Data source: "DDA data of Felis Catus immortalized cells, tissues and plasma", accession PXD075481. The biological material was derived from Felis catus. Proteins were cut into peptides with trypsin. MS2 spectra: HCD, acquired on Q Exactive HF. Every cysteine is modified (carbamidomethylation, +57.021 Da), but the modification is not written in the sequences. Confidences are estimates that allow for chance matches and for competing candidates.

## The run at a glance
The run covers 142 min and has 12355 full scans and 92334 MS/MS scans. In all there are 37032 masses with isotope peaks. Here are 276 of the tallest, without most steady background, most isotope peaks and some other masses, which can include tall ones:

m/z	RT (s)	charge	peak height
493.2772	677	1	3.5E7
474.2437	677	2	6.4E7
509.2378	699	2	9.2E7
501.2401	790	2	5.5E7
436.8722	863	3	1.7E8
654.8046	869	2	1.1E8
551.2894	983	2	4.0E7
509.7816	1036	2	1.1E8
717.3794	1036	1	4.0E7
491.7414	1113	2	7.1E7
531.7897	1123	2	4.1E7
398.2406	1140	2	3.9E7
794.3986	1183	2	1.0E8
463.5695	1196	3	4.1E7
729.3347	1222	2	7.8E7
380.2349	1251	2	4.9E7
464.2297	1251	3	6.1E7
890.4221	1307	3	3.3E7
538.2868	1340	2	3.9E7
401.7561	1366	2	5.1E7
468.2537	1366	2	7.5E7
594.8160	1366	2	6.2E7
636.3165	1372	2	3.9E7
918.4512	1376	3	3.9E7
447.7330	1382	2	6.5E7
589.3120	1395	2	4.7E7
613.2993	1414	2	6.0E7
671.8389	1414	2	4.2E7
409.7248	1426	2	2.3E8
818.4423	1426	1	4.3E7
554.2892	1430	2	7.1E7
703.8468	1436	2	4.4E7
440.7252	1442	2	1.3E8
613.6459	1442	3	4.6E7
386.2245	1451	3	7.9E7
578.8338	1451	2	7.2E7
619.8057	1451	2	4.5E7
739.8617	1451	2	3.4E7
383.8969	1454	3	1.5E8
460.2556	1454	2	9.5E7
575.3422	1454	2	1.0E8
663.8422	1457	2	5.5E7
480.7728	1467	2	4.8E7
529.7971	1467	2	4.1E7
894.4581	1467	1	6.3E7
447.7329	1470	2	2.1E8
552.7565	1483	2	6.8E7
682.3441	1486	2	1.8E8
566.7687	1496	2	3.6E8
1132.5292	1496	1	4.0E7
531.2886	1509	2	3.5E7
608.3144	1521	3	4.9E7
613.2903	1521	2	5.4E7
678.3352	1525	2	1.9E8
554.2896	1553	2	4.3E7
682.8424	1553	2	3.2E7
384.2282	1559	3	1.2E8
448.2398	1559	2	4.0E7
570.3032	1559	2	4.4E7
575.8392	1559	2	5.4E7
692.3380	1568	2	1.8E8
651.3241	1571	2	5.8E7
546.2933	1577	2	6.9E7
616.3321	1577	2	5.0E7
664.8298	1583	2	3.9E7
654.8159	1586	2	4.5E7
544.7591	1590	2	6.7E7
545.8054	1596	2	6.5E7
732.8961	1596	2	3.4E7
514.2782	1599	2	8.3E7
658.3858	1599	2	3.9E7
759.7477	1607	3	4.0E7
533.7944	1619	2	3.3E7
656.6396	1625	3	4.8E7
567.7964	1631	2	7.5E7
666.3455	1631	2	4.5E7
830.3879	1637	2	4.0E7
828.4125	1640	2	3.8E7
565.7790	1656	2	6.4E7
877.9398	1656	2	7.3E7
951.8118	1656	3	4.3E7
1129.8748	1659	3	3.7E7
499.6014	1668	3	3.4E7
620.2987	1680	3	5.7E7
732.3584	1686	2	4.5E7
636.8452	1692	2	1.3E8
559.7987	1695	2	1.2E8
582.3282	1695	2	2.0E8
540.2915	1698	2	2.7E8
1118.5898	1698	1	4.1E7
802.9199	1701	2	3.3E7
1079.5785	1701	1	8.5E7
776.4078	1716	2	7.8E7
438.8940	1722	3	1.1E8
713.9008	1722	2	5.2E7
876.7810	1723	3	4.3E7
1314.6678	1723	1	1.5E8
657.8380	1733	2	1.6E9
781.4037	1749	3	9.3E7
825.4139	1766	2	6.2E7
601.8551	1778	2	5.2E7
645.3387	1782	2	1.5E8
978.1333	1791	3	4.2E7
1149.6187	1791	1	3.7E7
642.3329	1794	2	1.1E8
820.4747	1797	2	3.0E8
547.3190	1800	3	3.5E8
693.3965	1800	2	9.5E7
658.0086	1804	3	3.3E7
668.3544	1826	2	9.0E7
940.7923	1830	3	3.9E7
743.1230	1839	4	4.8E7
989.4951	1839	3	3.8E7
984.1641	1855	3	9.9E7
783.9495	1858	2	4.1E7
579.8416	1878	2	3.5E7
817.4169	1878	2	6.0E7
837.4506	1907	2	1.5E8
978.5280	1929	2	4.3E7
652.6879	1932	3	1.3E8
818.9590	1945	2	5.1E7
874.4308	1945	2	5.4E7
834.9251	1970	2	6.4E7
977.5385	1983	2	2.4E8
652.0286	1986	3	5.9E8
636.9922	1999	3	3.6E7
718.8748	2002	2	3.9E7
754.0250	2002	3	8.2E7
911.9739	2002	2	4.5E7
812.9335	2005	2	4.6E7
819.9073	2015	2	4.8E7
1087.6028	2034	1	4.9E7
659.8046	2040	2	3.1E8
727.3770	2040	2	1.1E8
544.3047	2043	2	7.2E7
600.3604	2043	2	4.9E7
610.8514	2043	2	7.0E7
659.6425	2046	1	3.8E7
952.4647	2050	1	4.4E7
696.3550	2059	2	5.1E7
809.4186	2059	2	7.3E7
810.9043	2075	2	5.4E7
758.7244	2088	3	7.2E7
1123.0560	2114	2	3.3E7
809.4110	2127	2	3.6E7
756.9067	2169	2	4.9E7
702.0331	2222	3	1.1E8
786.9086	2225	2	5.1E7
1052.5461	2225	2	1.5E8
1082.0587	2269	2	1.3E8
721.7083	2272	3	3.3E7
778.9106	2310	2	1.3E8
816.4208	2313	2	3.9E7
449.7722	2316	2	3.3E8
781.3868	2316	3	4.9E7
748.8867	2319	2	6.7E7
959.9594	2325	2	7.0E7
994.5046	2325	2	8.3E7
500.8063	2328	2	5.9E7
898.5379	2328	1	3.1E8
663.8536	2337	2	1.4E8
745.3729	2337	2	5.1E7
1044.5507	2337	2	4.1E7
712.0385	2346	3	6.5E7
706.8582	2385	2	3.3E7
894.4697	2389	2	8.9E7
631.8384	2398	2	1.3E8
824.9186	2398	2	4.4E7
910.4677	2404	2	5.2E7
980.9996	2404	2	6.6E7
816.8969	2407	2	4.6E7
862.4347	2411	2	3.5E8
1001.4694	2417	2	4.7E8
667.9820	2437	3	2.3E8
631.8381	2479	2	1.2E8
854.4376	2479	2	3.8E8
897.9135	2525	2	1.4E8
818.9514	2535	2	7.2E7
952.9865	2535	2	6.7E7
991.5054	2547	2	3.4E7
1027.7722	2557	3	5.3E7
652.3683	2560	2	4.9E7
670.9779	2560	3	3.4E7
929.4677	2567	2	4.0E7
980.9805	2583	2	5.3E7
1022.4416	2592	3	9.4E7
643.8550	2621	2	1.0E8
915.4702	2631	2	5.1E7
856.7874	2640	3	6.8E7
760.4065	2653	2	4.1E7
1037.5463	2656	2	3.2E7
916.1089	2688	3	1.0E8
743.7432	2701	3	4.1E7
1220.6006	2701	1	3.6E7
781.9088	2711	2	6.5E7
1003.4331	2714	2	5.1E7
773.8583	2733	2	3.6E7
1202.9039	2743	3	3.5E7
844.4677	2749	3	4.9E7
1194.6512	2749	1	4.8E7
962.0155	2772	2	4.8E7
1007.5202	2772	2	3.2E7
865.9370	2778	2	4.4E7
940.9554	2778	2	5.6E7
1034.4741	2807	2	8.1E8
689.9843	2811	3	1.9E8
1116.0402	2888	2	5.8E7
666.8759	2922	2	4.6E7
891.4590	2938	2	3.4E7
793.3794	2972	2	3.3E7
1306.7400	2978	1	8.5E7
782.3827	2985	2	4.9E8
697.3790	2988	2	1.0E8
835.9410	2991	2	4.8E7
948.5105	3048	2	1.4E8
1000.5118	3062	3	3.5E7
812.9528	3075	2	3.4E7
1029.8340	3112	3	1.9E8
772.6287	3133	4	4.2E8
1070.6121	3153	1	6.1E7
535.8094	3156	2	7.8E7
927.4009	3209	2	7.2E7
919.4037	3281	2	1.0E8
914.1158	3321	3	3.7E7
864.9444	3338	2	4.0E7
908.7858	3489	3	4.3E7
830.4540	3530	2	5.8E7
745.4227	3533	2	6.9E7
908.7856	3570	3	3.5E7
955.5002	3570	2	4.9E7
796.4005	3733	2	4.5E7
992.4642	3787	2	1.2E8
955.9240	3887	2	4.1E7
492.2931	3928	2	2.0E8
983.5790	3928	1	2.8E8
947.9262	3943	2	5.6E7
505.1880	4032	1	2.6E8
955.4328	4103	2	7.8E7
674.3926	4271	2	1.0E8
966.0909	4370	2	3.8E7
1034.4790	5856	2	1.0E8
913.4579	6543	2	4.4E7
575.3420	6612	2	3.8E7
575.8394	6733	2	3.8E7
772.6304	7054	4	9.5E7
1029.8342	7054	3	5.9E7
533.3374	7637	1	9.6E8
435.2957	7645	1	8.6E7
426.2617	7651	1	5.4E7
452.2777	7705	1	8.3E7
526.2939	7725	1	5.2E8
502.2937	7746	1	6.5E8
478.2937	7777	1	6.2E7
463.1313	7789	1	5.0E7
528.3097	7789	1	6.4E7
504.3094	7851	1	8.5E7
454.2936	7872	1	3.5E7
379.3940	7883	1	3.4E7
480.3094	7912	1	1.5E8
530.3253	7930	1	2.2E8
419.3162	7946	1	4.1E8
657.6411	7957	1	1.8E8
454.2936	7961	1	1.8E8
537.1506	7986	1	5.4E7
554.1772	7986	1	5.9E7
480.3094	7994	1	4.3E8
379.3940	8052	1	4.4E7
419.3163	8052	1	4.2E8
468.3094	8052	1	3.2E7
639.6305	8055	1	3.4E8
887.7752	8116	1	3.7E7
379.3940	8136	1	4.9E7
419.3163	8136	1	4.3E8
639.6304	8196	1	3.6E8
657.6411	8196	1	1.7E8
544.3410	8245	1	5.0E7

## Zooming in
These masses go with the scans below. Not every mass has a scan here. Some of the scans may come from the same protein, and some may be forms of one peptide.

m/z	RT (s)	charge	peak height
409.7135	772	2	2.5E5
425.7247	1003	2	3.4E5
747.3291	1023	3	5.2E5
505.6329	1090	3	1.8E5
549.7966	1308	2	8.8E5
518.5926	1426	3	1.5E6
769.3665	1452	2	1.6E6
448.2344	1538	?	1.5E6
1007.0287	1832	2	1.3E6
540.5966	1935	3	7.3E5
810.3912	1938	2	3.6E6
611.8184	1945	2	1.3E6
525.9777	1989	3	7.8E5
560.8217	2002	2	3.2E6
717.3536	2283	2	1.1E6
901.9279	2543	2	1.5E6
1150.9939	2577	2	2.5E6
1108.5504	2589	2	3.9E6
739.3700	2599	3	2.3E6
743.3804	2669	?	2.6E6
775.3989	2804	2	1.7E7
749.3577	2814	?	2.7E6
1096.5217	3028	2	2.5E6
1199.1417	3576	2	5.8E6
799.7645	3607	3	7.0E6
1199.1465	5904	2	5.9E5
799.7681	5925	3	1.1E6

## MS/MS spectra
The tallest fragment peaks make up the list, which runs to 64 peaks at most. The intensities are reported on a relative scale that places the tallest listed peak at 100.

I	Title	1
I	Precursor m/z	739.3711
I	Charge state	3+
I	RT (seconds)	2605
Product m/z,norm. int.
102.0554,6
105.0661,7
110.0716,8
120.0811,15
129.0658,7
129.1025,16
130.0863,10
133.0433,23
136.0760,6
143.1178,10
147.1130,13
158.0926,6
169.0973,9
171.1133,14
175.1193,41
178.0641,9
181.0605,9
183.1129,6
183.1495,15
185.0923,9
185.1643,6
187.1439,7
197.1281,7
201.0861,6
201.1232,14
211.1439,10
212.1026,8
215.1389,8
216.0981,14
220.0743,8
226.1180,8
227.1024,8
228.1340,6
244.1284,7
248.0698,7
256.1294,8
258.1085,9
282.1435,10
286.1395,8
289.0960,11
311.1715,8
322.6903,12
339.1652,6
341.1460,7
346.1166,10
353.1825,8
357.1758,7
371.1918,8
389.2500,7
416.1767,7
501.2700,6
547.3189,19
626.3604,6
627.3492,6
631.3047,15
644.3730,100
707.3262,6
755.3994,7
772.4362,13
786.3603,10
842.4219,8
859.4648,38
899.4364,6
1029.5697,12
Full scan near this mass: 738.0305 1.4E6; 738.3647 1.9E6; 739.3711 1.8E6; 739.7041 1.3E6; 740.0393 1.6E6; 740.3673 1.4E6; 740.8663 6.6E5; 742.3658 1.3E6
Ion assignments: 175.1193 y1+ +R, 389.2500 y3+ +TL, 547.3189 y5+ +SA, 644.3730 y6+ +P, 322.6903 y6++, 772.4362 y7+ +Q, 859.4648 y8+ +S, 1029.5697 y10+ +GL, 171.1133 b2+ +LG, 286.1395 b3+ +D, 786.3603 b8+, 158.0926 y1-NH3+, 626.3604 y6-H2O+, 627.3492 y6-NH3+, 755.3994 y7-NH3+, 143.1178 a2+, 183.1129 int. LS-H2O, 185.0923 int. PS, 187.1439 int. TL-CO, 197.1281 int. TL-H2O, 201.1232 int. LS, 215.1389 int. TL, 216.0981 int. SQ, 226.1180 int. QP, 228.1340 int. VQ, 244.1284 int. SGV, 256.1294 int. PSA, 258.1085 int. QE, 289.0960 int. CQ, 339.1652 int. VQE-H2O, 346.1166 int. CQG, 353.1825 int. QEL-H2O, 357.1758 int. VQE, 371.1918 int. QEL, 102.0554 Imm-E, 133.0433 Imm-C(cam)
Matches:
- LGDSGVQELCQGLSQPSATLR, high, 99%

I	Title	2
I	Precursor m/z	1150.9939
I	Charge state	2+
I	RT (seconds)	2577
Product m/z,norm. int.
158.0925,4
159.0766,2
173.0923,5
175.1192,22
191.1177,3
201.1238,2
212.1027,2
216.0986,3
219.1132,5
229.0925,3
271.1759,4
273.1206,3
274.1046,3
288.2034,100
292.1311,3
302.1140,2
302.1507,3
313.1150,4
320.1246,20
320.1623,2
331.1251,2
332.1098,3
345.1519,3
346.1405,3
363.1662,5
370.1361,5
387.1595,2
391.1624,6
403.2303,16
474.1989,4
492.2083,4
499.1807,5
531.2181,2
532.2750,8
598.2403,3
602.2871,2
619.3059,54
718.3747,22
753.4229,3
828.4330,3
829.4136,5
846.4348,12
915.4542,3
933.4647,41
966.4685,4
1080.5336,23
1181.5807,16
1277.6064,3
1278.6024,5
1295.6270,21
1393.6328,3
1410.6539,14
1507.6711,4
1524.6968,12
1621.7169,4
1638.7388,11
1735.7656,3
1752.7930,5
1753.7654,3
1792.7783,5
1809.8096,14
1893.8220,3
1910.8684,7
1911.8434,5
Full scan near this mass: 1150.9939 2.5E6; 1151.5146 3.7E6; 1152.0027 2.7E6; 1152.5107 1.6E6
Ion assignments: 175.1192 y1+ +R, 288.2034 y2+ +L, 403.2303 y3+ +D, 532.2750 y4+ +E, 619.3059 y5+ +S, 718.3747 y6+ +V, 846.4348 y7+ +Q, 933.4647 y8+ +S, 1080.5336 y9+ +F, 1181.5807 y10+ +T, 1295.6270 y11+ +N, 1410.6539 y12+ +D, 1524.6968 y13+ +N, 1638.7388 y14+ +N, 1752.7930 y15+ +N, 1809.8096 y16+ +G, 1910.8684 y17+ +T, 320.1246 b3+ +GDF, 391.1624 b4+ +A, 492.2083 b5+ +T, 158.0925 y1-NH3+, 271.1759 y2-NH3+, 829.4136 y7-NH3+, 915.4542 y8-H2O+, 1277.6064 y11-H2O+, 1278.6024 y11-NH3+, 1393.6328 y12-NH3+, 1507.6711 y13-NH3+, 1621.7169 y14-NH3+, 1735.7656 y15-NH3+, 1792.7783 y16-NH3+, 1893.8220 y17-NH3+, 302.1140 b3-H2O+, 474.1989 b5-H2O+, 531.2181 b6-H2O+, 292.1311 a3+, 363.1662 a4+, 159.0766 int. TG, 173.0923 int. AT, 191.1177 int. FA-CO, 216.0986 int. NT, 219.1132 int. FA, 229.0925 int. NN, 273.1206 int. TGN, 302.1507 int. FAT-H2O, 313.1150 int. DNT-H2O, 320.1623 int. FAT, 331.1251 int. DNT, 332.1098 int. SED
Matches:
- GDFATGNNNDNTFSQVSEDLR, high, 99%

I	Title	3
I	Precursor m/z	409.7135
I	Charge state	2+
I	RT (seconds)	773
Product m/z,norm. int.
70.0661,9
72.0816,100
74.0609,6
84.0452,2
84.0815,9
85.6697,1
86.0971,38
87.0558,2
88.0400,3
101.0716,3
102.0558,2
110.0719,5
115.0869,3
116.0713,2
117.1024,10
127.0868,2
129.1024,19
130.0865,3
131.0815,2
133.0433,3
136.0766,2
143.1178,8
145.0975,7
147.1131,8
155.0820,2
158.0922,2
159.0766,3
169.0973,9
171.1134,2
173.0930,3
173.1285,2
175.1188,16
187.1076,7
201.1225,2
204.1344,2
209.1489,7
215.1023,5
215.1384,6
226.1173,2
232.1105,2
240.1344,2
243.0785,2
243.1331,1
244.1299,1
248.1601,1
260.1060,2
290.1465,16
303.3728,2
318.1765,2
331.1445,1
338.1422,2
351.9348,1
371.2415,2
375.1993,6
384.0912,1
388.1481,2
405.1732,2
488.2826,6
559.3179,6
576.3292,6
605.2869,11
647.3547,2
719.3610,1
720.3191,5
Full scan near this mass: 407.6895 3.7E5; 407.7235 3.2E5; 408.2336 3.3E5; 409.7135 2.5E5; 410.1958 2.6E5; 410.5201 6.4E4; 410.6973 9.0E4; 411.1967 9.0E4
Ion assignments: 147.1131 y1+ +K, 318.1765 y3+ +GN, 375.1993 y4+ +G, 488.2826 y5+ +L, 559.3179 y6+ +A, 719.3610 y7+ +C, 260.1060 b2+ +VC, 331.1445 b3+ +A, 129.1024 y1-H2O+, 130.0865 y1-NH3+, 244.1299 y2-NH3+, 232.1105 a2+, 143.1178 int. LG-CO, 171.1134 int. LG, 72.0816 Imm-V, 84.0815 Imm-K-NH3, 86.0971 Imm-L/I, 87.0558 Imm-N, 133.0433 Imm-C(cam)
Matches:
- VCALGGNK, high, 99%

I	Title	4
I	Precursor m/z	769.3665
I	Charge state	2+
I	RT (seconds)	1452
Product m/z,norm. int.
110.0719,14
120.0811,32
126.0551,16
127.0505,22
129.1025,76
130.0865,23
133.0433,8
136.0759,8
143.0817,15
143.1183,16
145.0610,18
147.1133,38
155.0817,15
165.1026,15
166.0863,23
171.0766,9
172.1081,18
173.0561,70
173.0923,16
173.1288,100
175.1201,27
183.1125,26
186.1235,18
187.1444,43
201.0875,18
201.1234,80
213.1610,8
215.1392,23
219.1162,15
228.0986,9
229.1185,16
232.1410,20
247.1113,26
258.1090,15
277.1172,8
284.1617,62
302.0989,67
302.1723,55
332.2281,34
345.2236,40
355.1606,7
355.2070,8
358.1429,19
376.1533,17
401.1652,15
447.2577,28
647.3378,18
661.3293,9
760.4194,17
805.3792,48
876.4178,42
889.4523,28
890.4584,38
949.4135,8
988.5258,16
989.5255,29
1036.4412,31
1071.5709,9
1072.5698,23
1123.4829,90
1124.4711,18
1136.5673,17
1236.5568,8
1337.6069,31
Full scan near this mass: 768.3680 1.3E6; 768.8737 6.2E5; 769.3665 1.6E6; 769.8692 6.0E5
Ion assignments: 175.1201 y1+ +R, 232.1410 y2+ +G, 345.2236 y3+ +I, 661.3293 y6+ +SND, 805.3792 y8+ +GS, 876.4178 y9+ +A, 1036.4412 y10+ +C, 1123.4829 y11+ +S, 1236.5568 y12+ +I, 1337.6069 y13+ +T, 201.1234 b2+ +TV, 302.1723 b3+ +T, 183.1125 b2-H2O+, 284.1617 b3-H2O+, 173.1288 a2+, 133.0433 Imm-C(cam)
Matches:
- TVTISCAGSSNDIGR, high, 99%

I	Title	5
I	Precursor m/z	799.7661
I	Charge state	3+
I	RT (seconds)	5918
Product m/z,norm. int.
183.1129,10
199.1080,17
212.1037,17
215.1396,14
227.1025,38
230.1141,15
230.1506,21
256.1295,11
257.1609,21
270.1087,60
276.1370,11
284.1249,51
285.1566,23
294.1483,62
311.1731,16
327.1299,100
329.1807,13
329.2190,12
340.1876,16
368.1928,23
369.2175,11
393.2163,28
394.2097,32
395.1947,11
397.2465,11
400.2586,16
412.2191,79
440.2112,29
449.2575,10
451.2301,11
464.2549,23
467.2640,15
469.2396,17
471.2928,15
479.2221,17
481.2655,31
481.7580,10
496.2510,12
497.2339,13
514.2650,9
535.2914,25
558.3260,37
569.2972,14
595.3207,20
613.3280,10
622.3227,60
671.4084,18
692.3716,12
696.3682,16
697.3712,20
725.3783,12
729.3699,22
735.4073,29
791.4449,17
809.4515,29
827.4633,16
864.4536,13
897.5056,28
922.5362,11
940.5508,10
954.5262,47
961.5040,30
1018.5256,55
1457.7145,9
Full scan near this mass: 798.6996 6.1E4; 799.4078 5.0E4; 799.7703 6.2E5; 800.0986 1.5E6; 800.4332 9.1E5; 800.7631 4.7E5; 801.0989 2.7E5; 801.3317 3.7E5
Ion assignments: 294.1483 y2+ +M[Oxidation]K, 393.2163 y3+ +V, 464.2549 y4+ +A, 535.2914 y5+ +A, 622.3227 y6+ +S, 735.4073 y7+ +I, 864.4536 y8+ +E, 961.5040 y9+ +P, 1018.5256 y10+ +G, 729.3699 y15++, 285.1566 b4+, 514.2650 b6+ +QT, 613.3280 b7+ +V, 827.4633 b9+ +TL, 940.5508 b10+ +I, 230.1506 y2-CH4SO+, 276.1370 y2-H2O+, 329.2190 y3-CH4SO+, 400.2586 y4-CH4SO+, 471.2928 y5-CH4SO+, 558.3260 y6-CH4SO+, 671.4084 y7-CH4SO+, 897.5056 y9-CH4SO+, 954.5262 y10-CH4SO+, 697.3712 y15-CH4SO++, 496.2510 b6-H2O+, 497.2339 b6-NH3+, 595.3207 b7-H2O+, 696.3682 b8-H2O+, 809.4515 b9-H2O+, 922.5362 b10-H2O+, 257.1609 a4+, 212.1037 int. SAA-H2O, 230.1141 int. SAA, 270.1087 int. PGD, 284.1249 int. GPE, 311.1731 int. VQT-H2O, 327.1299 int. PGDG, 329.1807 int. VQT, 340.1876 int. PEI, 440.2112 int. PGDGI, 569.2972 int. PEISAA
Matches:
- AGGVQTVTLIPGDGIGPEISAAVM[Oxidation]K, high, 99%

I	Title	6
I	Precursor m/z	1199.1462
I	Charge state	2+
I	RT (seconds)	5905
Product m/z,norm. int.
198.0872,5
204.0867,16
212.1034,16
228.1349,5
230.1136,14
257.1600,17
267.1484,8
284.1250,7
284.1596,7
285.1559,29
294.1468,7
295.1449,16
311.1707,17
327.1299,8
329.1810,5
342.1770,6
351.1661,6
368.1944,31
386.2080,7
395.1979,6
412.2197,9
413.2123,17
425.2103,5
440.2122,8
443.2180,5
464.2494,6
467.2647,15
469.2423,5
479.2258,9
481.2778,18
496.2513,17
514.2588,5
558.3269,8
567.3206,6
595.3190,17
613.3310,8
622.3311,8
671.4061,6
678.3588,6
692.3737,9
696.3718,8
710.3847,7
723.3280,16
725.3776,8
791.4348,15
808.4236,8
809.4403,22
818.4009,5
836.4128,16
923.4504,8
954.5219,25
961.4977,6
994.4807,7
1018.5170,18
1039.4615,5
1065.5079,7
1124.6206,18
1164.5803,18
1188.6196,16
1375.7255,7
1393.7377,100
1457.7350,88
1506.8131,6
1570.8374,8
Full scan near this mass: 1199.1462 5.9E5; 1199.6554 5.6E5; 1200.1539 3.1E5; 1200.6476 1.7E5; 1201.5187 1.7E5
Same neutral mass as scan 5, at another charge and at about the same time. Recurring here: scan 5's b4+, b6+, b7+, y2+, y4+, y6+, y9+ and y10+.
Ion assignments: 294.1468 y2+ +M[Oxidation]K, 464.2494 y4+ +AV, 622.3311 y6+ +SA, 961.4977 y9+ +PEI, 1018.5170 y10+ +G, 1188.6196 y12+ +GI, 1457.7350 y15+ +PGD, 1570.8374 y16+ +I, 285.1559 b4+, 413.2123 b5+ +Q, 514.2588 b6+ +T, 613.3310 b7+ +V, 671.4061 y7-CH4SO+, 954.5219 y10-CH4SO+, 1124.6206 y12-CH4SO+, 1506.8131 y16-CH4SO+, 267.1484 b4-H2O+, 395.1979 b5-H2O+, 496.2513 b6-H2O+, 595.3190 b7-H2O+, 696.3718 b8-H2O+, 809.4403 b9-H2O+, 257.1600 a4+, 212.1034 int. SAA-H2O, 228.1349 int. GIG, 230.1136 int. SAA, 284.1250 int. GPE, 311.1707 int. VQT-H2O, 327.1299 int. PGDG, 329.1810 int. VQT, 342.1770 int. GGVQ, 440.2122 int. PGDGI
Matches:
- AGGVQTVTLIPGDGIGPEISAAVM[Oxidation]K, high, 99%

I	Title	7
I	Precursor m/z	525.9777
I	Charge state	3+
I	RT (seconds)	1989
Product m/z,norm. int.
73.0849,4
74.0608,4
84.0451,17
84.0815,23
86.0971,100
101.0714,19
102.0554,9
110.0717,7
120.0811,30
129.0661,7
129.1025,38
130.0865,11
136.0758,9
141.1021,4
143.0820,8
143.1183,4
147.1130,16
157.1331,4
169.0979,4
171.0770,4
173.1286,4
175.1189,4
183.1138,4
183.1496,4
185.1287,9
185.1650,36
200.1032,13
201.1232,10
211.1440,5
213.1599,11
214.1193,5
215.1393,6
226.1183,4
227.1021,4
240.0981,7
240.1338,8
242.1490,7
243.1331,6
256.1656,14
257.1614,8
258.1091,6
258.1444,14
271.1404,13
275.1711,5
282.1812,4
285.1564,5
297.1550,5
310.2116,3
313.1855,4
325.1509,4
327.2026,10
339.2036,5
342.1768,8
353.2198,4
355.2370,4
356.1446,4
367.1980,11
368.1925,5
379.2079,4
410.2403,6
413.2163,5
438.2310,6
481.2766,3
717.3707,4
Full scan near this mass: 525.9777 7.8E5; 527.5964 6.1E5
Ion assignments: 147.1130 y1+ +K, 74.0608 y1++, 275.1711 y2+ +Q, 213.1599 b2+ +VL, 129.1025 y1-H2O+, 130.0865 y1-NH3+, 257.1614 y2-H2O+, 258.1444 y2-NH3+, 185.1650 a2+, 355.2370 int. IQL, 379.2079 int. QHI, 84.0451 Imm-E-H2O, 84.0815 Imm-K-NH3, 86.0971 Imm-L/I, 101.0714 Imm-Q, 102.0554 Imm-E, 110.0717 Imm-H
Matches:
- VLEQVQHIQLLQK, fairly high, 90%

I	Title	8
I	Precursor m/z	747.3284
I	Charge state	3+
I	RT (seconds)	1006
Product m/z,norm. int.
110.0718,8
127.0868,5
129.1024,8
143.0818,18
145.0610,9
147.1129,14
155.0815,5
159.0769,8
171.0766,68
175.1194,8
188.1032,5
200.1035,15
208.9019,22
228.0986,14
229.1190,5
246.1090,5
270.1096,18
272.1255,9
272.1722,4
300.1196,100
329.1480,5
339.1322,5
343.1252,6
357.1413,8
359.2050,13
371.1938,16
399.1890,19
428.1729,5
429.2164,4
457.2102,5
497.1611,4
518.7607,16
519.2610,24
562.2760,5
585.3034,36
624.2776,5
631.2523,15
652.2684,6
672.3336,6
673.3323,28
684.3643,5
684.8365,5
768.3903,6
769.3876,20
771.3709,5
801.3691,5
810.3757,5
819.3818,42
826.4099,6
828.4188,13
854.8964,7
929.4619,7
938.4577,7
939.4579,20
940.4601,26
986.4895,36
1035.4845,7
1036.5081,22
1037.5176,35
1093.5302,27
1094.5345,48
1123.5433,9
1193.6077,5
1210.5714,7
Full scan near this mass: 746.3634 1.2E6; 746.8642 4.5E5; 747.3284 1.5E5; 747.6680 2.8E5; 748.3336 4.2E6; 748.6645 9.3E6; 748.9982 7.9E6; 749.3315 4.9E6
Ion assignments: 175.1194 y1+ +R, 272.1722 y2+ +P, 359.2050 y3+ +S, 585.3034 y5+ +PE, 684.3643 y6+ +V, 828.4188 y8+ +GS, 929.4619 y9+ +T, 986.4895 y10+ +G, 1123.5433 y11+ +H, 562.2760 y11++, 1210.5714 y12+ +S, 684.8365 y14++ +SA, 819.3818 y17++ +PGD, 854.8964 y18++ +A, 145.0610 b2+ +SG, 246.1090 b3+ +T, 810.3757 y17-H2O++, 228.0986 b3-H2O+, 343.1252 b4-H2O+, 270.1096 int. PGD, 357.1413 int. PGDS, 110.0718 Imm-H
Matches:
- SGTDGNAPGDSASHGTGSVPESPR, high, 99%

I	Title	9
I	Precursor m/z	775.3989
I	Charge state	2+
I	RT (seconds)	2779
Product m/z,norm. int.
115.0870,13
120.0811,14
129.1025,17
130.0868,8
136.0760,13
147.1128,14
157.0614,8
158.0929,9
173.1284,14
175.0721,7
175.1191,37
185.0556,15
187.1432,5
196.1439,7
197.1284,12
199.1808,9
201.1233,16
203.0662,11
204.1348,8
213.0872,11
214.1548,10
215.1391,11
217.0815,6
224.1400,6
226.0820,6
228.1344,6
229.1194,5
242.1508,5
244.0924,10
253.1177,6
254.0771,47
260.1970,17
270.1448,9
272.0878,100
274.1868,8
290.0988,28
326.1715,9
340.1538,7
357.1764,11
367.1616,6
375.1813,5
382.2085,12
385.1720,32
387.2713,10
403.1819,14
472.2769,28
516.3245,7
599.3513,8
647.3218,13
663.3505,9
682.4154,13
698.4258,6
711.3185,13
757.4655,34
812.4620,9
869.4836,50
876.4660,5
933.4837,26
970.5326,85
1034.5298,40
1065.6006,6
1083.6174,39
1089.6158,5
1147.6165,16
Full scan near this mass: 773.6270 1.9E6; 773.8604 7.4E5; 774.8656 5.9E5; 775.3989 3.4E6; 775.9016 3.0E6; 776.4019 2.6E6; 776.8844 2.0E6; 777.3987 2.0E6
Ion assignments: 175.1191 y1+ +R, 274.1868 y2+ +V, 387.2713 y3+ +L, 663.3505 y5+ +M[Oxidation]E, 876.4660 y7+ +NV, 933.4837 y8+ +G, 1034.5298 y9+ +T, 1147.6165 y10+ +L, 203.0662 b2+ +DS, 290.0988 b3+ +S, 403.1819 b4+ +L, 158.0929 y1-NH3+, 599.3513 y5-CH4SO+, 812.4620 y7-CH4SO+, 869.4836 y8-CH4SO+, 970.5326 y9-CH4SO+, 1083.6174 y10-CH4SO+, 185.0556 b2-H2O+, 272.0878 b3-H2O+, 385.1720 b4-H2O+, 175.0721 a2+
Matches:
- DSSLLTGNVM[Oxidation]ELVR, high, 99%

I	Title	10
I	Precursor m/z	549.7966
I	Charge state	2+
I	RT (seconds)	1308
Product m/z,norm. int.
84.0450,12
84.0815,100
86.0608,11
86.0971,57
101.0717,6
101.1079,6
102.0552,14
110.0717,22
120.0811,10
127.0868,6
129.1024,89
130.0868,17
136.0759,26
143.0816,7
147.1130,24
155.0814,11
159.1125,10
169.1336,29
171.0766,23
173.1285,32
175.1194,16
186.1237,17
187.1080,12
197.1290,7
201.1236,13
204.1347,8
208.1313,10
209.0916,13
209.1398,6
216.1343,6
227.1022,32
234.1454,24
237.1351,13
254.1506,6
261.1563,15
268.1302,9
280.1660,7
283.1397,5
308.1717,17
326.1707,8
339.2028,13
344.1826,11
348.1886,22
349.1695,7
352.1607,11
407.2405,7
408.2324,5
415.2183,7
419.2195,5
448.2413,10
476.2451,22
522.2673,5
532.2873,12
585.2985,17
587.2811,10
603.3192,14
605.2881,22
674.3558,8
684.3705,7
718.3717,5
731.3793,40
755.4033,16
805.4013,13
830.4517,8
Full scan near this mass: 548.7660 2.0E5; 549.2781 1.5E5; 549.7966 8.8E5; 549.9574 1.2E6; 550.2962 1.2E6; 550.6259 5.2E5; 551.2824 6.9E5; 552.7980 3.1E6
Ion assignments: 147.1130 y1+ +K, 234.1454 y2+ +S, 349.1695 y3+ +D, 448.2413 y4+ +V, 585.2985 y5+ +H, 684.3705 y6+ +V, 755.4033 y7+ +A, 344.1826 b3+ +[Acetyl]-TTV, 415.2183 b4+ +A, 129.1024 y1-H2O+, 130.0868 y1-NH3+, 216.1343 y2-H2O+, 227.1022 b2-H2O+, 308.1717 int. AVH, 352.1607 int. HVD, 407.2405 int. VAVH, 84.0815 Imm-K-NH3, 101.1079 Imm-K, 110.0717 Imm-H
Matches:
- [Acetyl]-TTVAVHVDSK, high, 99%
Likely co-fragmented peptide: KSDGKIDVSIEGASGGK (3+, m/z 549.96): 204.1347 y2+, 261.1563 y3+, 348.1886 y4+, 476.2451 y6+, 605.2881 y7+, 718.3717 y8+, 805.4013 y9+

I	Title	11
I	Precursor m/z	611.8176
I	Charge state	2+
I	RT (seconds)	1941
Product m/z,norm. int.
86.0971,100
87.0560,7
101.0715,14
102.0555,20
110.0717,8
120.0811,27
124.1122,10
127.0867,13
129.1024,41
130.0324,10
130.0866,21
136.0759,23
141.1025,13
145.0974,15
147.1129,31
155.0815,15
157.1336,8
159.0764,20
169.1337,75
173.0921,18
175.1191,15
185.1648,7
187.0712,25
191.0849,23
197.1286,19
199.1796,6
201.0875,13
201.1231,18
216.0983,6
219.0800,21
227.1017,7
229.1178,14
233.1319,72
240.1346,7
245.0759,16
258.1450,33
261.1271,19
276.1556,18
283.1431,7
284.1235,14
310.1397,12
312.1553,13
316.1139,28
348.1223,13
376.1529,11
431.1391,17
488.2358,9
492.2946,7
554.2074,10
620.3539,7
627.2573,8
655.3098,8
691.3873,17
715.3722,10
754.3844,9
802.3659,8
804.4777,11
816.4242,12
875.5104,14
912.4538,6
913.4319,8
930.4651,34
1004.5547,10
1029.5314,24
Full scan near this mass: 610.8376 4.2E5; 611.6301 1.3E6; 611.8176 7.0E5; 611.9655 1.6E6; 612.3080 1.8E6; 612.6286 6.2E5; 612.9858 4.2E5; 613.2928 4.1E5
Ion assignments: 175.1191 y1+ +R, 492.2946 y4+ +GFI, 620.3539 y5+ +Q, 691.3873 y6+ +A, 804.4777 y7+ +L, 875.5104 y8+ +A, 1004.5547 y9+ +E, 219.0800 b2+ +M[Oxidation]A, 348.1223 b3+ +E, 155.0815 b2-CH4SO+, 284.1235 b3-CH4SO+, 191.0849 a2+, 86.0971 Imm-L/I, 101.0715 Imm-Q, 102.0555 Imm-E, 120.0811 Imm-F
Matches:
- M[Oxidation]AEALAQGFIR, high, 99%

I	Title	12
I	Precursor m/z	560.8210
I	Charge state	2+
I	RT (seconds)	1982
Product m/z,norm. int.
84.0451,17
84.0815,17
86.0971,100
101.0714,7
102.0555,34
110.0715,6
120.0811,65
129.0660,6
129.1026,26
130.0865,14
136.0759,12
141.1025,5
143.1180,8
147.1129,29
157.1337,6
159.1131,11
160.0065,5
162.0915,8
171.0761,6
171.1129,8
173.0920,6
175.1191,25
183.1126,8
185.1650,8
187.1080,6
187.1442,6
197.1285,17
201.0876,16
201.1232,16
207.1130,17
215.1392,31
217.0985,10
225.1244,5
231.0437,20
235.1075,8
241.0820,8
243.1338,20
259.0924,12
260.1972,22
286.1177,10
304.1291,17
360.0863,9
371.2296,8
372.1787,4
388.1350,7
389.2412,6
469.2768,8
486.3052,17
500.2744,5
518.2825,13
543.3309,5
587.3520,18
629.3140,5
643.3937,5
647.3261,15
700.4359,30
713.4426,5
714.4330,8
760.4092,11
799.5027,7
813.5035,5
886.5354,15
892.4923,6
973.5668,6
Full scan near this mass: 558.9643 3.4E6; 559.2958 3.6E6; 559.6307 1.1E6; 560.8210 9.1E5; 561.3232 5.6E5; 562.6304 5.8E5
Ion assignments: 175.1191 y1+ +R, 486.3052 y4+ +PTL, 587.3520 y5+ +T, 700.4359 y6+ +L, 799.5027 y7+ +V, 886.5354 y8+ +S, 973.5668 y9+ +S, 235.1075 b2+ +FS, 469.2768 y4-NH3+, 217.0985 b2-H2O+, 304.1291 b3-H2O+, 207.1130 a2+, 86.0971 Imm-L/I, 120.0811 Imm-F
Matches:
- FSSVLTPTLR, high, 99%

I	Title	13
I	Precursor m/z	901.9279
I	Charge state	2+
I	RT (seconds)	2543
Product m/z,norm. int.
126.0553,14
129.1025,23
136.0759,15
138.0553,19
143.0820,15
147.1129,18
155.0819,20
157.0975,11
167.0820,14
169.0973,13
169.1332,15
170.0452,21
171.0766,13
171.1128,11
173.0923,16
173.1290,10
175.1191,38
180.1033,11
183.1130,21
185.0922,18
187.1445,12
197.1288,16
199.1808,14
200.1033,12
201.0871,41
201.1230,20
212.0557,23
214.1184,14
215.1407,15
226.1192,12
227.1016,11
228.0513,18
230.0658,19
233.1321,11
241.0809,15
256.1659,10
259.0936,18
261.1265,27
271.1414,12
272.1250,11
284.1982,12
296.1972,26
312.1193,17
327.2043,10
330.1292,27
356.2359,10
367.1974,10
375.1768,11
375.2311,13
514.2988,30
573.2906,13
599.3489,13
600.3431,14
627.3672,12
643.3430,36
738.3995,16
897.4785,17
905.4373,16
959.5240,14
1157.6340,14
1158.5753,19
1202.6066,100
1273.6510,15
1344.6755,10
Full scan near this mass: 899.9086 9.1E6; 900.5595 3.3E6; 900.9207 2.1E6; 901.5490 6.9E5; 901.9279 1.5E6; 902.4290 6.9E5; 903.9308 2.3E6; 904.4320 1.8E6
Ion assignments: 175.1191 y1+ +R, 514.2988 y4+ +PLE, 643.3430 y5+ +E, 905.4373 y7+ +FD, 1202.6066 y10+ +PSI, 1273.6510 y11+ +A, 1344.6755 y12+ +A, 201.0871 b2+ +AE, 330.1292 b3+ +E, 312.1193 b3-H2O+, 173.0923 a2+, 272.1250 int. EAA
Matches:
- AEEEAAPSIFDEPLER, high, 99%

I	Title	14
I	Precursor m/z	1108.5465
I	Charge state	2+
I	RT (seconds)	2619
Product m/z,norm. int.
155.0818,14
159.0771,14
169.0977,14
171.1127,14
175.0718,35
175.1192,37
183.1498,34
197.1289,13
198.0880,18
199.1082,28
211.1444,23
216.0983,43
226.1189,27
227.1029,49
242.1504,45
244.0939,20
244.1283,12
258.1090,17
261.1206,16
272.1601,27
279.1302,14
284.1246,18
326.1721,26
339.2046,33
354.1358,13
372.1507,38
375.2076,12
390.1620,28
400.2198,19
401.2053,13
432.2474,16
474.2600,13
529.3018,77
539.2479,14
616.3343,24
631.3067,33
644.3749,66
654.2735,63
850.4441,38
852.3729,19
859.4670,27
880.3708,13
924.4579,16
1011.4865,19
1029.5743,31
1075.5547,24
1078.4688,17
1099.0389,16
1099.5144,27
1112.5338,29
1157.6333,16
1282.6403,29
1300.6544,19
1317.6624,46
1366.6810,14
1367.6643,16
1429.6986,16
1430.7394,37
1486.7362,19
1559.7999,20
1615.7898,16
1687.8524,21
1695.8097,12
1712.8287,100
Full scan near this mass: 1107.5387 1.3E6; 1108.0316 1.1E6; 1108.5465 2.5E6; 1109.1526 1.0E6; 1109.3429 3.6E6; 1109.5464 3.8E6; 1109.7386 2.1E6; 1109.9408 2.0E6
The same neutral mass as scan 1, at another charge and at about the same time. Recurring here: that scan's b2+, y1+, y6+, y8+ and y10+.
Ion assignments: 175.1192 y1+ +R, 644.3749 y6+, 859.4670 y8+ +SQ, 1029.5743 y10+ +GL, 1157.6333 y11+ +Q, 1317.6624 y12+ +C, 1430.7394 y13+ +L, 1559.7999 y14+ +E, 1687.8524 y15+ +Q, 171.1127 b2+ +LG, 226.1189 int. SGV-H2O, 244.1283 int. SGV
Matches:
- LGDSGVQELCQGLSQPSATLR, high, 99%
Likely co-fragmented peptide: SSSQIPEGFGLTSGGSNYSLAR (2+, m/z 1108.03): 175.0718 b2+, 390.1620 b4+, 924.4579 y9+, 1011.4865 y10+, 1112.5338 y11+, 1282.6403 y13+, 1486.7362 y15+, 1712.8287 y17+

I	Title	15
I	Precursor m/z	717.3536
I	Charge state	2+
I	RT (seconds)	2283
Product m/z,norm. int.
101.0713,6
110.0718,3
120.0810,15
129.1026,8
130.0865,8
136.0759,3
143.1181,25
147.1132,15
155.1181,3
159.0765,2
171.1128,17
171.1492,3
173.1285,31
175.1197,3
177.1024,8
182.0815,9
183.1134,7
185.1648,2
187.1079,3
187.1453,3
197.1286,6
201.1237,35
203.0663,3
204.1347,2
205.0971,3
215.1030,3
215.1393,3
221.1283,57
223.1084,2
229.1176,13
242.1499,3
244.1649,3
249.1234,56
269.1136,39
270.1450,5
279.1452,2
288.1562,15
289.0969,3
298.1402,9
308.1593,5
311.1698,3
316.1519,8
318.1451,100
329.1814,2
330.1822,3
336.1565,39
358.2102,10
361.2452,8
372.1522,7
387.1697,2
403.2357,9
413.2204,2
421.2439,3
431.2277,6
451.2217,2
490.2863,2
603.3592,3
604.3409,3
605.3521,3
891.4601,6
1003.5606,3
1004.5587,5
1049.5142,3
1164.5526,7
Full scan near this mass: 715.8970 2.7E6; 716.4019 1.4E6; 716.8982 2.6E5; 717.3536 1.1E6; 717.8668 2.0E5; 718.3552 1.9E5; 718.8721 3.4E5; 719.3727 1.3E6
Ion assignments: 147.1132 y1+ +K, 361.2452 y3+ +TL, 490.2863 y4+ +E, 891.4601 y7+ +CQL, 1049.5142 y9+ +SA, 1164.5526 y10+ +D, 171.1128 b2+ +GL, 129.1026 y1-H2O+, 130.0865 y1-NH3+, 143.1181 a2+, 101.0713 Imm-Q
Matches:
- GLVDSACQLETLK, fairly high, 90%

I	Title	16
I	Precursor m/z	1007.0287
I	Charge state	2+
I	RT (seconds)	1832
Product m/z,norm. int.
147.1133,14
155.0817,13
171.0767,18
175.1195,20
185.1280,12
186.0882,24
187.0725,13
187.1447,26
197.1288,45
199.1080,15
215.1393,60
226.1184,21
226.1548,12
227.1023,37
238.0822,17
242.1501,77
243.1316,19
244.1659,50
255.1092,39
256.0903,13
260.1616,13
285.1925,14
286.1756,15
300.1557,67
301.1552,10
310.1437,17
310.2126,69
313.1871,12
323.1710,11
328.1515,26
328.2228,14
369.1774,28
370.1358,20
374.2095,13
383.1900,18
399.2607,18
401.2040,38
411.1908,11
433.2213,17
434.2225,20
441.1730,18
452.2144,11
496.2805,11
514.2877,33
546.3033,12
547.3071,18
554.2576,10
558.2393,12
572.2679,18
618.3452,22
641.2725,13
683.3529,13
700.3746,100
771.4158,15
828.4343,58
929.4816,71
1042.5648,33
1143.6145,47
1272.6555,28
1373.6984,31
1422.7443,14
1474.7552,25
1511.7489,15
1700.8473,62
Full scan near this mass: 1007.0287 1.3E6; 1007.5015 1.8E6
Ion assignments: 175.1195 y1+ +R, 546.3033 y5+, 700.3746 y7+ +PG, 771.4158 y8+ +A, 828.4343 y9+ +G, 929.4816 y10+ +T, 1042.5648 y11+ +L, 1143.6145 y12+ +T, 1272.6555 y13+ +E, 1373.6984 y14+ +T, 1474.7552 y15+ +T, 1700.8473 y17+ +PE, 242.1501 b3+ +AGL, 313.1871 b4+ +A, 683.3529 y7-NH3+, 285.1925 a4+, 226.1184 int. GAP, 328.1515 int. PET, 558.2393 int. PETTE
Matches:
- AGLAPETTETLTGAPGTAQAR, high, 99%

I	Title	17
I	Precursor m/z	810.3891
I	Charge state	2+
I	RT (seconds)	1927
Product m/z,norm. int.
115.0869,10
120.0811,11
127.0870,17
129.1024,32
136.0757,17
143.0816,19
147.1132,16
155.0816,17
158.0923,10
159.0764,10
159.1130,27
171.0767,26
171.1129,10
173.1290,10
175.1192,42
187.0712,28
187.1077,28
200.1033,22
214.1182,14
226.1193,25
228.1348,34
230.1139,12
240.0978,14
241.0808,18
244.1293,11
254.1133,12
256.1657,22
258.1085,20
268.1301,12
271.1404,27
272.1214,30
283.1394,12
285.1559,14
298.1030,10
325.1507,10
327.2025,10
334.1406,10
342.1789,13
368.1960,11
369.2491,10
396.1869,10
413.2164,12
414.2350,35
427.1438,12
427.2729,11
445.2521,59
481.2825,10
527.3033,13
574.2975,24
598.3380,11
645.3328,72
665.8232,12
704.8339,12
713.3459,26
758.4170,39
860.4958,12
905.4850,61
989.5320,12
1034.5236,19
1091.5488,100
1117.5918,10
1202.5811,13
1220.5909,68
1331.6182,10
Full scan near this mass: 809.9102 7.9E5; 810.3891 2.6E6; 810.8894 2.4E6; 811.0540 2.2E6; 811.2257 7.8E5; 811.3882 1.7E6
Ion assignments: 175.1192 y1+ +R, 445.2521 y5+, 574.2975 y6+ +E, 645.3328 y7+ +A, 758.4170 y8+ +I, 905.4850 y9+ +F, 1034.5236 y10+ +E, 1091.5488 y11+ +G, 1220.5909 y12+ +E, 272.1214 b3+ +GDV, 158.0923 y1-NH3+, 1202.5811 y12-H2O+, 1331.6182 y13-NH3+, 665.8232 y13-H2O++, 254.1133 b3-H2O+, 244.1293 a3+, 159.0764 int. EG-CO, 187.0712 int. EG, 214.1182 int. GGV, 228.1348 int. VQ, 230.1139 int. QE-CO, 240.0978 int. QE-H2O, 258.1085 int. QE, 271.1404 int. GGGV, 334.1406 int. GEF, 120.0811 Imm-F
Matches:
- GDVQEGEFIAEGGGVR, high, 99%

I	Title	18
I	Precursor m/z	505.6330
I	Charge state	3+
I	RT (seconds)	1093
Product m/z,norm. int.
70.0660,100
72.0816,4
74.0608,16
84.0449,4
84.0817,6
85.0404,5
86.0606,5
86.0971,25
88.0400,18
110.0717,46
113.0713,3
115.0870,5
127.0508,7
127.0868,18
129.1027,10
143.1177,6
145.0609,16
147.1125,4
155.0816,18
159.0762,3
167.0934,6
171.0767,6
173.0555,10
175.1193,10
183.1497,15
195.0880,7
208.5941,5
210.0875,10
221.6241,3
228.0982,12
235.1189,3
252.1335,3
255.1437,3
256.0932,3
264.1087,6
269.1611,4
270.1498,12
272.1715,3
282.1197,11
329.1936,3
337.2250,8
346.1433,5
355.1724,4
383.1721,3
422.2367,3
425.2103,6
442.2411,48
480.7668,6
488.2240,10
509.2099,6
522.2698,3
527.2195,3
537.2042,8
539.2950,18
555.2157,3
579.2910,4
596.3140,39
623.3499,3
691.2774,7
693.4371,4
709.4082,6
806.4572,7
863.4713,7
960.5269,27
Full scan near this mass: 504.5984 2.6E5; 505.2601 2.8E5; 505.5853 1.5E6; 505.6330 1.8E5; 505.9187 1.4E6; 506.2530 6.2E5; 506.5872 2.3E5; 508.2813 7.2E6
Ion assignments: none
Matches: unknown

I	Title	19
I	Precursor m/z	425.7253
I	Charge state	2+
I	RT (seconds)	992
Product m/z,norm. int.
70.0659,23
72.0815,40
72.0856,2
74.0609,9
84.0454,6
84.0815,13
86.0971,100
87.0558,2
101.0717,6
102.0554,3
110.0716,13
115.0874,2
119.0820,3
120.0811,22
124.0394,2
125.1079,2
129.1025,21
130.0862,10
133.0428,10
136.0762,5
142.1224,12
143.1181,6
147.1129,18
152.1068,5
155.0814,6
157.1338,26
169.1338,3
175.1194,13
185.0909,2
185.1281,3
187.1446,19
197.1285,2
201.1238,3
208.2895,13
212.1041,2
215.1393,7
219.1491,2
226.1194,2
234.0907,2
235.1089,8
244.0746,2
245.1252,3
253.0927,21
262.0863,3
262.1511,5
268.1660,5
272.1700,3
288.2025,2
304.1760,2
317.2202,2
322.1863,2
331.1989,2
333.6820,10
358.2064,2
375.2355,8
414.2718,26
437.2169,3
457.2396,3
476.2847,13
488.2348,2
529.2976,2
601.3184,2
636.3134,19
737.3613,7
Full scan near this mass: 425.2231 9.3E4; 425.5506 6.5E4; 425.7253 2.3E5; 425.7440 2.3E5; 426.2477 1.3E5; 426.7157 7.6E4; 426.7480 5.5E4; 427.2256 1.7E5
Ion assignments: 175.1194 y1+ +R, 262.1511 y2+ +S, 375.2355 y3+ +L, 476.2847 y4+ +T, 636.3134 y5+ +C, 737.3613 y6+ +T, 215.1393 b2+ +LT, 245.1252 y2-NH3+, 358.2064 y3-NH3+, 197.1285 b2-H2O+, 187.1446 a2+, 74.0609 Imm-T, 86.0971 Imm-L/I, 133.0428 Imm-C(cam)
Matches:
- LTCTLSR, high, 99%

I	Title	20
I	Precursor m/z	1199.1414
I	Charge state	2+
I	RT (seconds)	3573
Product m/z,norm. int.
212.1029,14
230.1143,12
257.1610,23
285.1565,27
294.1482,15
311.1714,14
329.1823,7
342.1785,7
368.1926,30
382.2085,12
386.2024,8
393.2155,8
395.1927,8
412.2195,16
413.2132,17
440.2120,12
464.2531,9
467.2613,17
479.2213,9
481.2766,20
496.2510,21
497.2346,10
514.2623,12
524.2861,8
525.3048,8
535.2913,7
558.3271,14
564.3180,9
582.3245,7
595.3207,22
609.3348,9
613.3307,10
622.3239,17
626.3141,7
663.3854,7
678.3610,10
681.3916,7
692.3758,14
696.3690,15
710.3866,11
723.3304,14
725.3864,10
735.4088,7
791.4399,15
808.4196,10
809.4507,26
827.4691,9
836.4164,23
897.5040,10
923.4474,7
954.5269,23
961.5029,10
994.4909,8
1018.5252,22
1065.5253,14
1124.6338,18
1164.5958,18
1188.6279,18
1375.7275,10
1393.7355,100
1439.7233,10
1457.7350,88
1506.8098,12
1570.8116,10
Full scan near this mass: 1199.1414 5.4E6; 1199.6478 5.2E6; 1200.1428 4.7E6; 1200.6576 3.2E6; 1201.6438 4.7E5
Same neutral mass as scan 5, at another charge, but 39 min earlier. Shared peaks include scan 5's y2+, y3+, y4+, y5+, y6+, y7+, y9+ and y10+.
Ion assignments: 294.1482 y2+ +M[Oxidation]K, 393.2155 y3+ +V, 464.2531 y4+ +A, 535.2913 y5+ +A, 622.3239 y6+ +S, 735.4088 y7+ +I, 961.5029 y9+ +PE, 1018.5252 y10+ +G, 1188.6279 y12+ +GI, 1457.7350 y15+ +PGD, 1570.8116 y16+ +I, 285.1565 b4+, 413.2132 b5+ +Q, 514.2623 b6+ +T, 613.3307 b7+ +V, 827.4691 b9+ +TL, 558.3271 y6-CH4SO+, 897.5040 y9-CH4SO+, 954.5269 y10-CH4SO+, 1124.6338 y12-CH4SO+, 1393.7355 y15-CH4SO+, 1439.7233 y15-H2O+, 1506.8098 y16-CH4SO+, 496.2510 b6-H2O+, 497.2346 b6-NH3+, 595.3207 b7-H2O+, 696.3690 b8-H2O+, 809.4507 b9-H2O+, 257.1610 a4+, 212.1029 int. SAA-H2O, 230.1143 int. SAA, 311.1714 int. VQT-H2O, 329.1823 int. VQT, 342.1785 int. GGVQ, 386.2024 int. GVQT, 440.2120 int. PGDGI
Matches:
- AGGVQTVTLIPGDGIGPEISAAVM[Oxidation]K, high, 99%

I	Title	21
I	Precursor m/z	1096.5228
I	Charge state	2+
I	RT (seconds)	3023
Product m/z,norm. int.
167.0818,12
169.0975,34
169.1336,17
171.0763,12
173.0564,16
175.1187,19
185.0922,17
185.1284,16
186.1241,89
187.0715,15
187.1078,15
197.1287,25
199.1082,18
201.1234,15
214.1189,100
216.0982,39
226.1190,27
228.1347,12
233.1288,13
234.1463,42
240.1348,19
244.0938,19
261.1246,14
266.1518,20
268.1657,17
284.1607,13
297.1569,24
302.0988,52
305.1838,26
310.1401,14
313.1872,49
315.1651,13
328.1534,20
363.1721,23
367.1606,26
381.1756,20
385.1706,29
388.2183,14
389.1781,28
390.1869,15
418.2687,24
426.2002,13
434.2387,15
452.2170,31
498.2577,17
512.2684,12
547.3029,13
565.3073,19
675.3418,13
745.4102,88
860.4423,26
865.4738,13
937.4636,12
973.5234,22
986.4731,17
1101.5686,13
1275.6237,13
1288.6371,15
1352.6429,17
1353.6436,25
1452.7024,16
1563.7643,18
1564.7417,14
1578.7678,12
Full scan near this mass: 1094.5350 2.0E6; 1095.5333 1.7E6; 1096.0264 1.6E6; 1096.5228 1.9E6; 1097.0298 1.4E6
Ion assignments: 234.1463 y2+ +SK, 305.1838 y3+ +A, 418.2687 y4+ +L, 547.3029 y5+ +E, 745.4102 y7+ +PT, 860.4423 y8+ +D, 973.5234 y9+ +L, 1101.5686 y10+ +Q, 173.0564 b2+ +DG, 302.0988 b3+ +E, 310.1401 int. PTE-H2O, 328.1534 int. PTE
Matches:
- DGELDSSSNWQLDPTELASK, high, 99%
Likely co-fragmented peptide: NVVSQFVSSM[Oxidation]SASADVLAM[Oxidation]SK (2+, m/z 1095.52): 214.1189 b2+, 313.1872 b3+, 452.2170 y4+, 565.3073 y5+, 937.4636 y9+

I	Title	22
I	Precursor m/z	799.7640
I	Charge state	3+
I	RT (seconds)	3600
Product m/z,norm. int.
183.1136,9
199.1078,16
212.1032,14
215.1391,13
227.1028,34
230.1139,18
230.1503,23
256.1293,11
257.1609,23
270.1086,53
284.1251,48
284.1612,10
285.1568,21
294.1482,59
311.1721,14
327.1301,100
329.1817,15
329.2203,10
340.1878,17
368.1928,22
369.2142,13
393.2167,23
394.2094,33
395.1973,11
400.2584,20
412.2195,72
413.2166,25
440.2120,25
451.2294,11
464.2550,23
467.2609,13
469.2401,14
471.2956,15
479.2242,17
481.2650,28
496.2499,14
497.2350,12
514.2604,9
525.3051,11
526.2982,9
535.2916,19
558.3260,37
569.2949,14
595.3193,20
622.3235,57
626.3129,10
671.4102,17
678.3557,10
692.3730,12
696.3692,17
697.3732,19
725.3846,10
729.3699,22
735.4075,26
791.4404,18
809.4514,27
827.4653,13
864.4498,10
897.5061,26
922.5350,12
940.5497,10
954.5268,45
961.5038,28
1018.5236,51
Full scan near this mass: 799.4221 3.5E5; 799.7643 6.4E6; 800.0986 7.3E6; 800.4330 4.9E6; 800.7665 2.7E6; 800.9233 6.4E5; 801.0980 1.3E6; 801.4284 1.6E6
Same neutral mass as scan 20, in a different charge state and at about the same time. Shared peaks include that scan's y2+, y3+, y4+, y5+, y6+, y7+, y9+ and y10+.
Ion assignments: 294.1482 y2+ +M[Oxidation]K, 393.2167 y3+ +V, 464.2550 y4+ +A, 535.2916 y5+ +A, 622.3235 y6+ +S, 735.4075 y7+ +I, 864.4498 y8+ +E, 961.5038 y9+ +P, 1018.5236 y10+ +G, 729.3699 y15++, 285.1568 b4+, 413.2166 b5+ +Q, 514.2604 b6+ +T, 827.4653 b9+ +VTL, 940.5497 b10+ +I, 230.1503 y2-CH4SO+, 329.2203 y3-CH4SO+, 400.2584 y4-CH4SO+, 471.2956 y5-CH4SO+, 558.3260 y6-CH4SO+, 671.4102 y7-CH4SO+, 897.5061 y9-CH4SO+, 954.5268 y10-CH4SO+, 697.3732 y15-CH4SO++, 496.2499 b6-H2O+, 497.2350 b6-NH3+, 595.3193 b7-H2O+, 696.3692 b8-H2O+, 809.4514 b9-H2O+, 922.5350 b10-H2O+, 257.1609 a4+, 212.1032 int. SAA-H2O, 230.1139 int. SAA, 270.1086 int. PGD, 284.1251 int. GPE, 311.1721 int. VQT-H2O, 327.1301 int. PGDG, 329.1817 int. VQT, 340.1878 int. PEI, 440.2120 int. PGDGI, 569.2949 int. PEISAA
Matches:
- AGGVQTVTLIPGDGIGPEISAAVM[Oxidation]K, high, 99%

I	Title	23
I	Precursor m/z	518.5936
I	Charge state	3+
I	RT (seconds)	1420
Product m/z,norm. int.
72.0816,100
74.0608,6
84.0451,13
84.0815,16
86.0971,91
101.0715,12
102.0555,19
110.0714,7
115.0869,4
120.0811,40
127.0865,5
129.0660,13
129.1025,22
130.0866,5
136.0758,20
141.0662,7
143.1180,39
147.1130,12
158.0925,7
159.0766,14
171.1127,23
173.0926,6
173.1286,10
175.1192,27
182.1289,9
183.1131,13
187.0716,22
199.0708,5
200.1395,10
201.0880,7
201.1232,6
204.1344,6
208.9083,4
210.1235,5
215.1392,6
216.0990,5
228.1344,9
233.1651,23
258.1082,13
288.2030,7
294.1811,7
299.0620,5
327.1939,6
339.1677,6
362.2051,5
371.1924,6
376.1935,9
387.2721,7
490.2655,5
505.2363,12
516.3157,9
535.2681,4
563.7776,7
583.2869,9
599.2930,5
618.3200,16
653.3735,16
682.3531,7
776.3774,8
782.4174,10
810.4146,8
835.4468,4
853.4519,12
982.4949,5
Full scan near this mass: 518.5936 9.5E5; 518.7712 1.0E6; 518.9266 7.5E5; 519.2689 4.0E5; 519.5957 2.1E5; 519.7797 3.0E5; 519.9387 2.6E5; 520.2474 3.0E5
Ion assignments: 175.1192 y1+ +R, 288.2030 y2+ +L, 387.2721 y3+ +V, 516.3157 y4+ +E, 653.3735 y5+ +H, 327.1939 y5++, 782.4174 y6+ +E, 853.4519 y7+ +A, 982.4949 y8+ +E, 535.2681 y9++ +S, 563.7776 y10++ +G, 599.2930 y11++ +A, 171.1127 b2+ +VA, 228.1344 b3+ +G, 158.0925 y1-NH3+, 835.4468 y7-H2O+, 210.1235 b3-H2O+, 339.1677 b4-H2O+, 143.1180 a2+, 200.1395 a3+, 101.0715 int. AG-CO, 129.0660 int. AG, 159.0766 int. GE-CO, 173.0926 int. EA-CO, 187.0716 int. GE, 201.0880 int. EA, 216.0990 int. AGS, 258.1082 int. AGE, 72.0816 Imm-V, 84.0451 Imm-E-H2O, 86.0971 Imm-L/I, 102.0555 Imm-E, 110.0714 Imm-H
Matches:
- VAGEAGSEAEHEVLR, high, 99%

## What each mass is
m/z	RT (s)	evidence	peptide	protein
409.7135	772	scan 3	VCALGGNK	WDR1
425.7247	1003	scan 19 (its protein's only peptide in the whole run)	LTCTLSR	Ig lambda variable (A0A291NHC3) (rests on one peptide)
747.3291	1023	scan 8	SGTDGNAPGDSASHGTGSVPESPR	FGA
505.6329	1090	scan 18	not assigned	-
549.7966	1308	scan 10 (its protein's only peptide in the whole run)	[Acetyl]-TTVAVHVDSK	DCAF1 (rests on one peptide)
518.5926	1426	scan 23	VAGEAGSEAEHEVLR	FGA
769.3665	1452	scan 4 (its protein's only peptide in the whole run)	TVTISCAGSSNDIGR	Ig lambda variable (A0A291NHA0) (rests on one peptide)
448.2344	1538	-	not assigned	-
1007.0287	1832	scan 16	AGLAPETTETLTGAPGTAQAR	PRRT2
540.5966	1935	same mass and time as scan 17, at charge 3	GDVQEGEFIAEGGGVR	FGA
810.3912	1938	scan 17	GDVQEGEFIAEGGGVR	FGA
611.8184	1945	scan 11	M[Oxidation]AEALAQGFIR	PYCR3
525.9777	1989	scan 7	VLEQVQHIQLLQK	FGA
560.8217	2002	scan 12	FSSVLTPTLR	FGA
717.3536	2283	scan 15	GLVDSACQLETLK	RNH1
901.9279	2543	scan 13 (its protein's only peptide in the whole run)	AEEEAAPSIFDEPLER	LMOD1 (rests on one peptide)
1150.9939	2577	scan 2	GDFATGNNNDNTFSQVSEDLR	FGA
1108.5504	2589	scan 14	LGDSGVQELCQGLSQPSATLR	RNH1
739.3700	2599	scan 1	LGDSGVQELCQGLSQPSATLR	RNH1
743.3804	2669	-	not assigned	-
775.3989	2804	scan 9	DSSLLTGNVM[Oxidation]ELVR	FGA
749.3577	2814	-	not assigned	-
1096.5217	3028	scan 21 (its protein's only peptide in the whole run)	DGELDSSSNWQLDPTELASK	KYAT1 (rests on one peptide)
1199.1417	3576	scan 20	AGGVQTVTLIPGDGIGPEISAAVM[Oxidation]K	IDH3A
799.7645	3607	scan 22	AGGVQTVTLIPGDGIGPEISAAVM[Oxidation]K	IDH3A
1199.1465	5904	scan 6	AGGVQTVTLIPGDGIGPEISAAVM[Oxidation]K	IDH3A
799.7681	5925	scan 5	AGGVQTVTLIPGDGIGPEISAAVM[Oxidation]K	IDH3A

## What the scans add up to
- Scans 1, 14 and 15: 2 peptides of Ribonuclease inhibitor (RNH1, A0ABI7W5Q9). These scans cover residues 231-243 and 391-411 of its 499 residues.
- Scans 2, 7, 8, 9, 12, 17 and 23: 7 peptides of Fibrinogen alpha chain (FGA, A0ABI7Z0H7). These scans cover residues 20-35, 101-135, 145-157, 264-287, 568-577 and 631-645 of its 901 residues.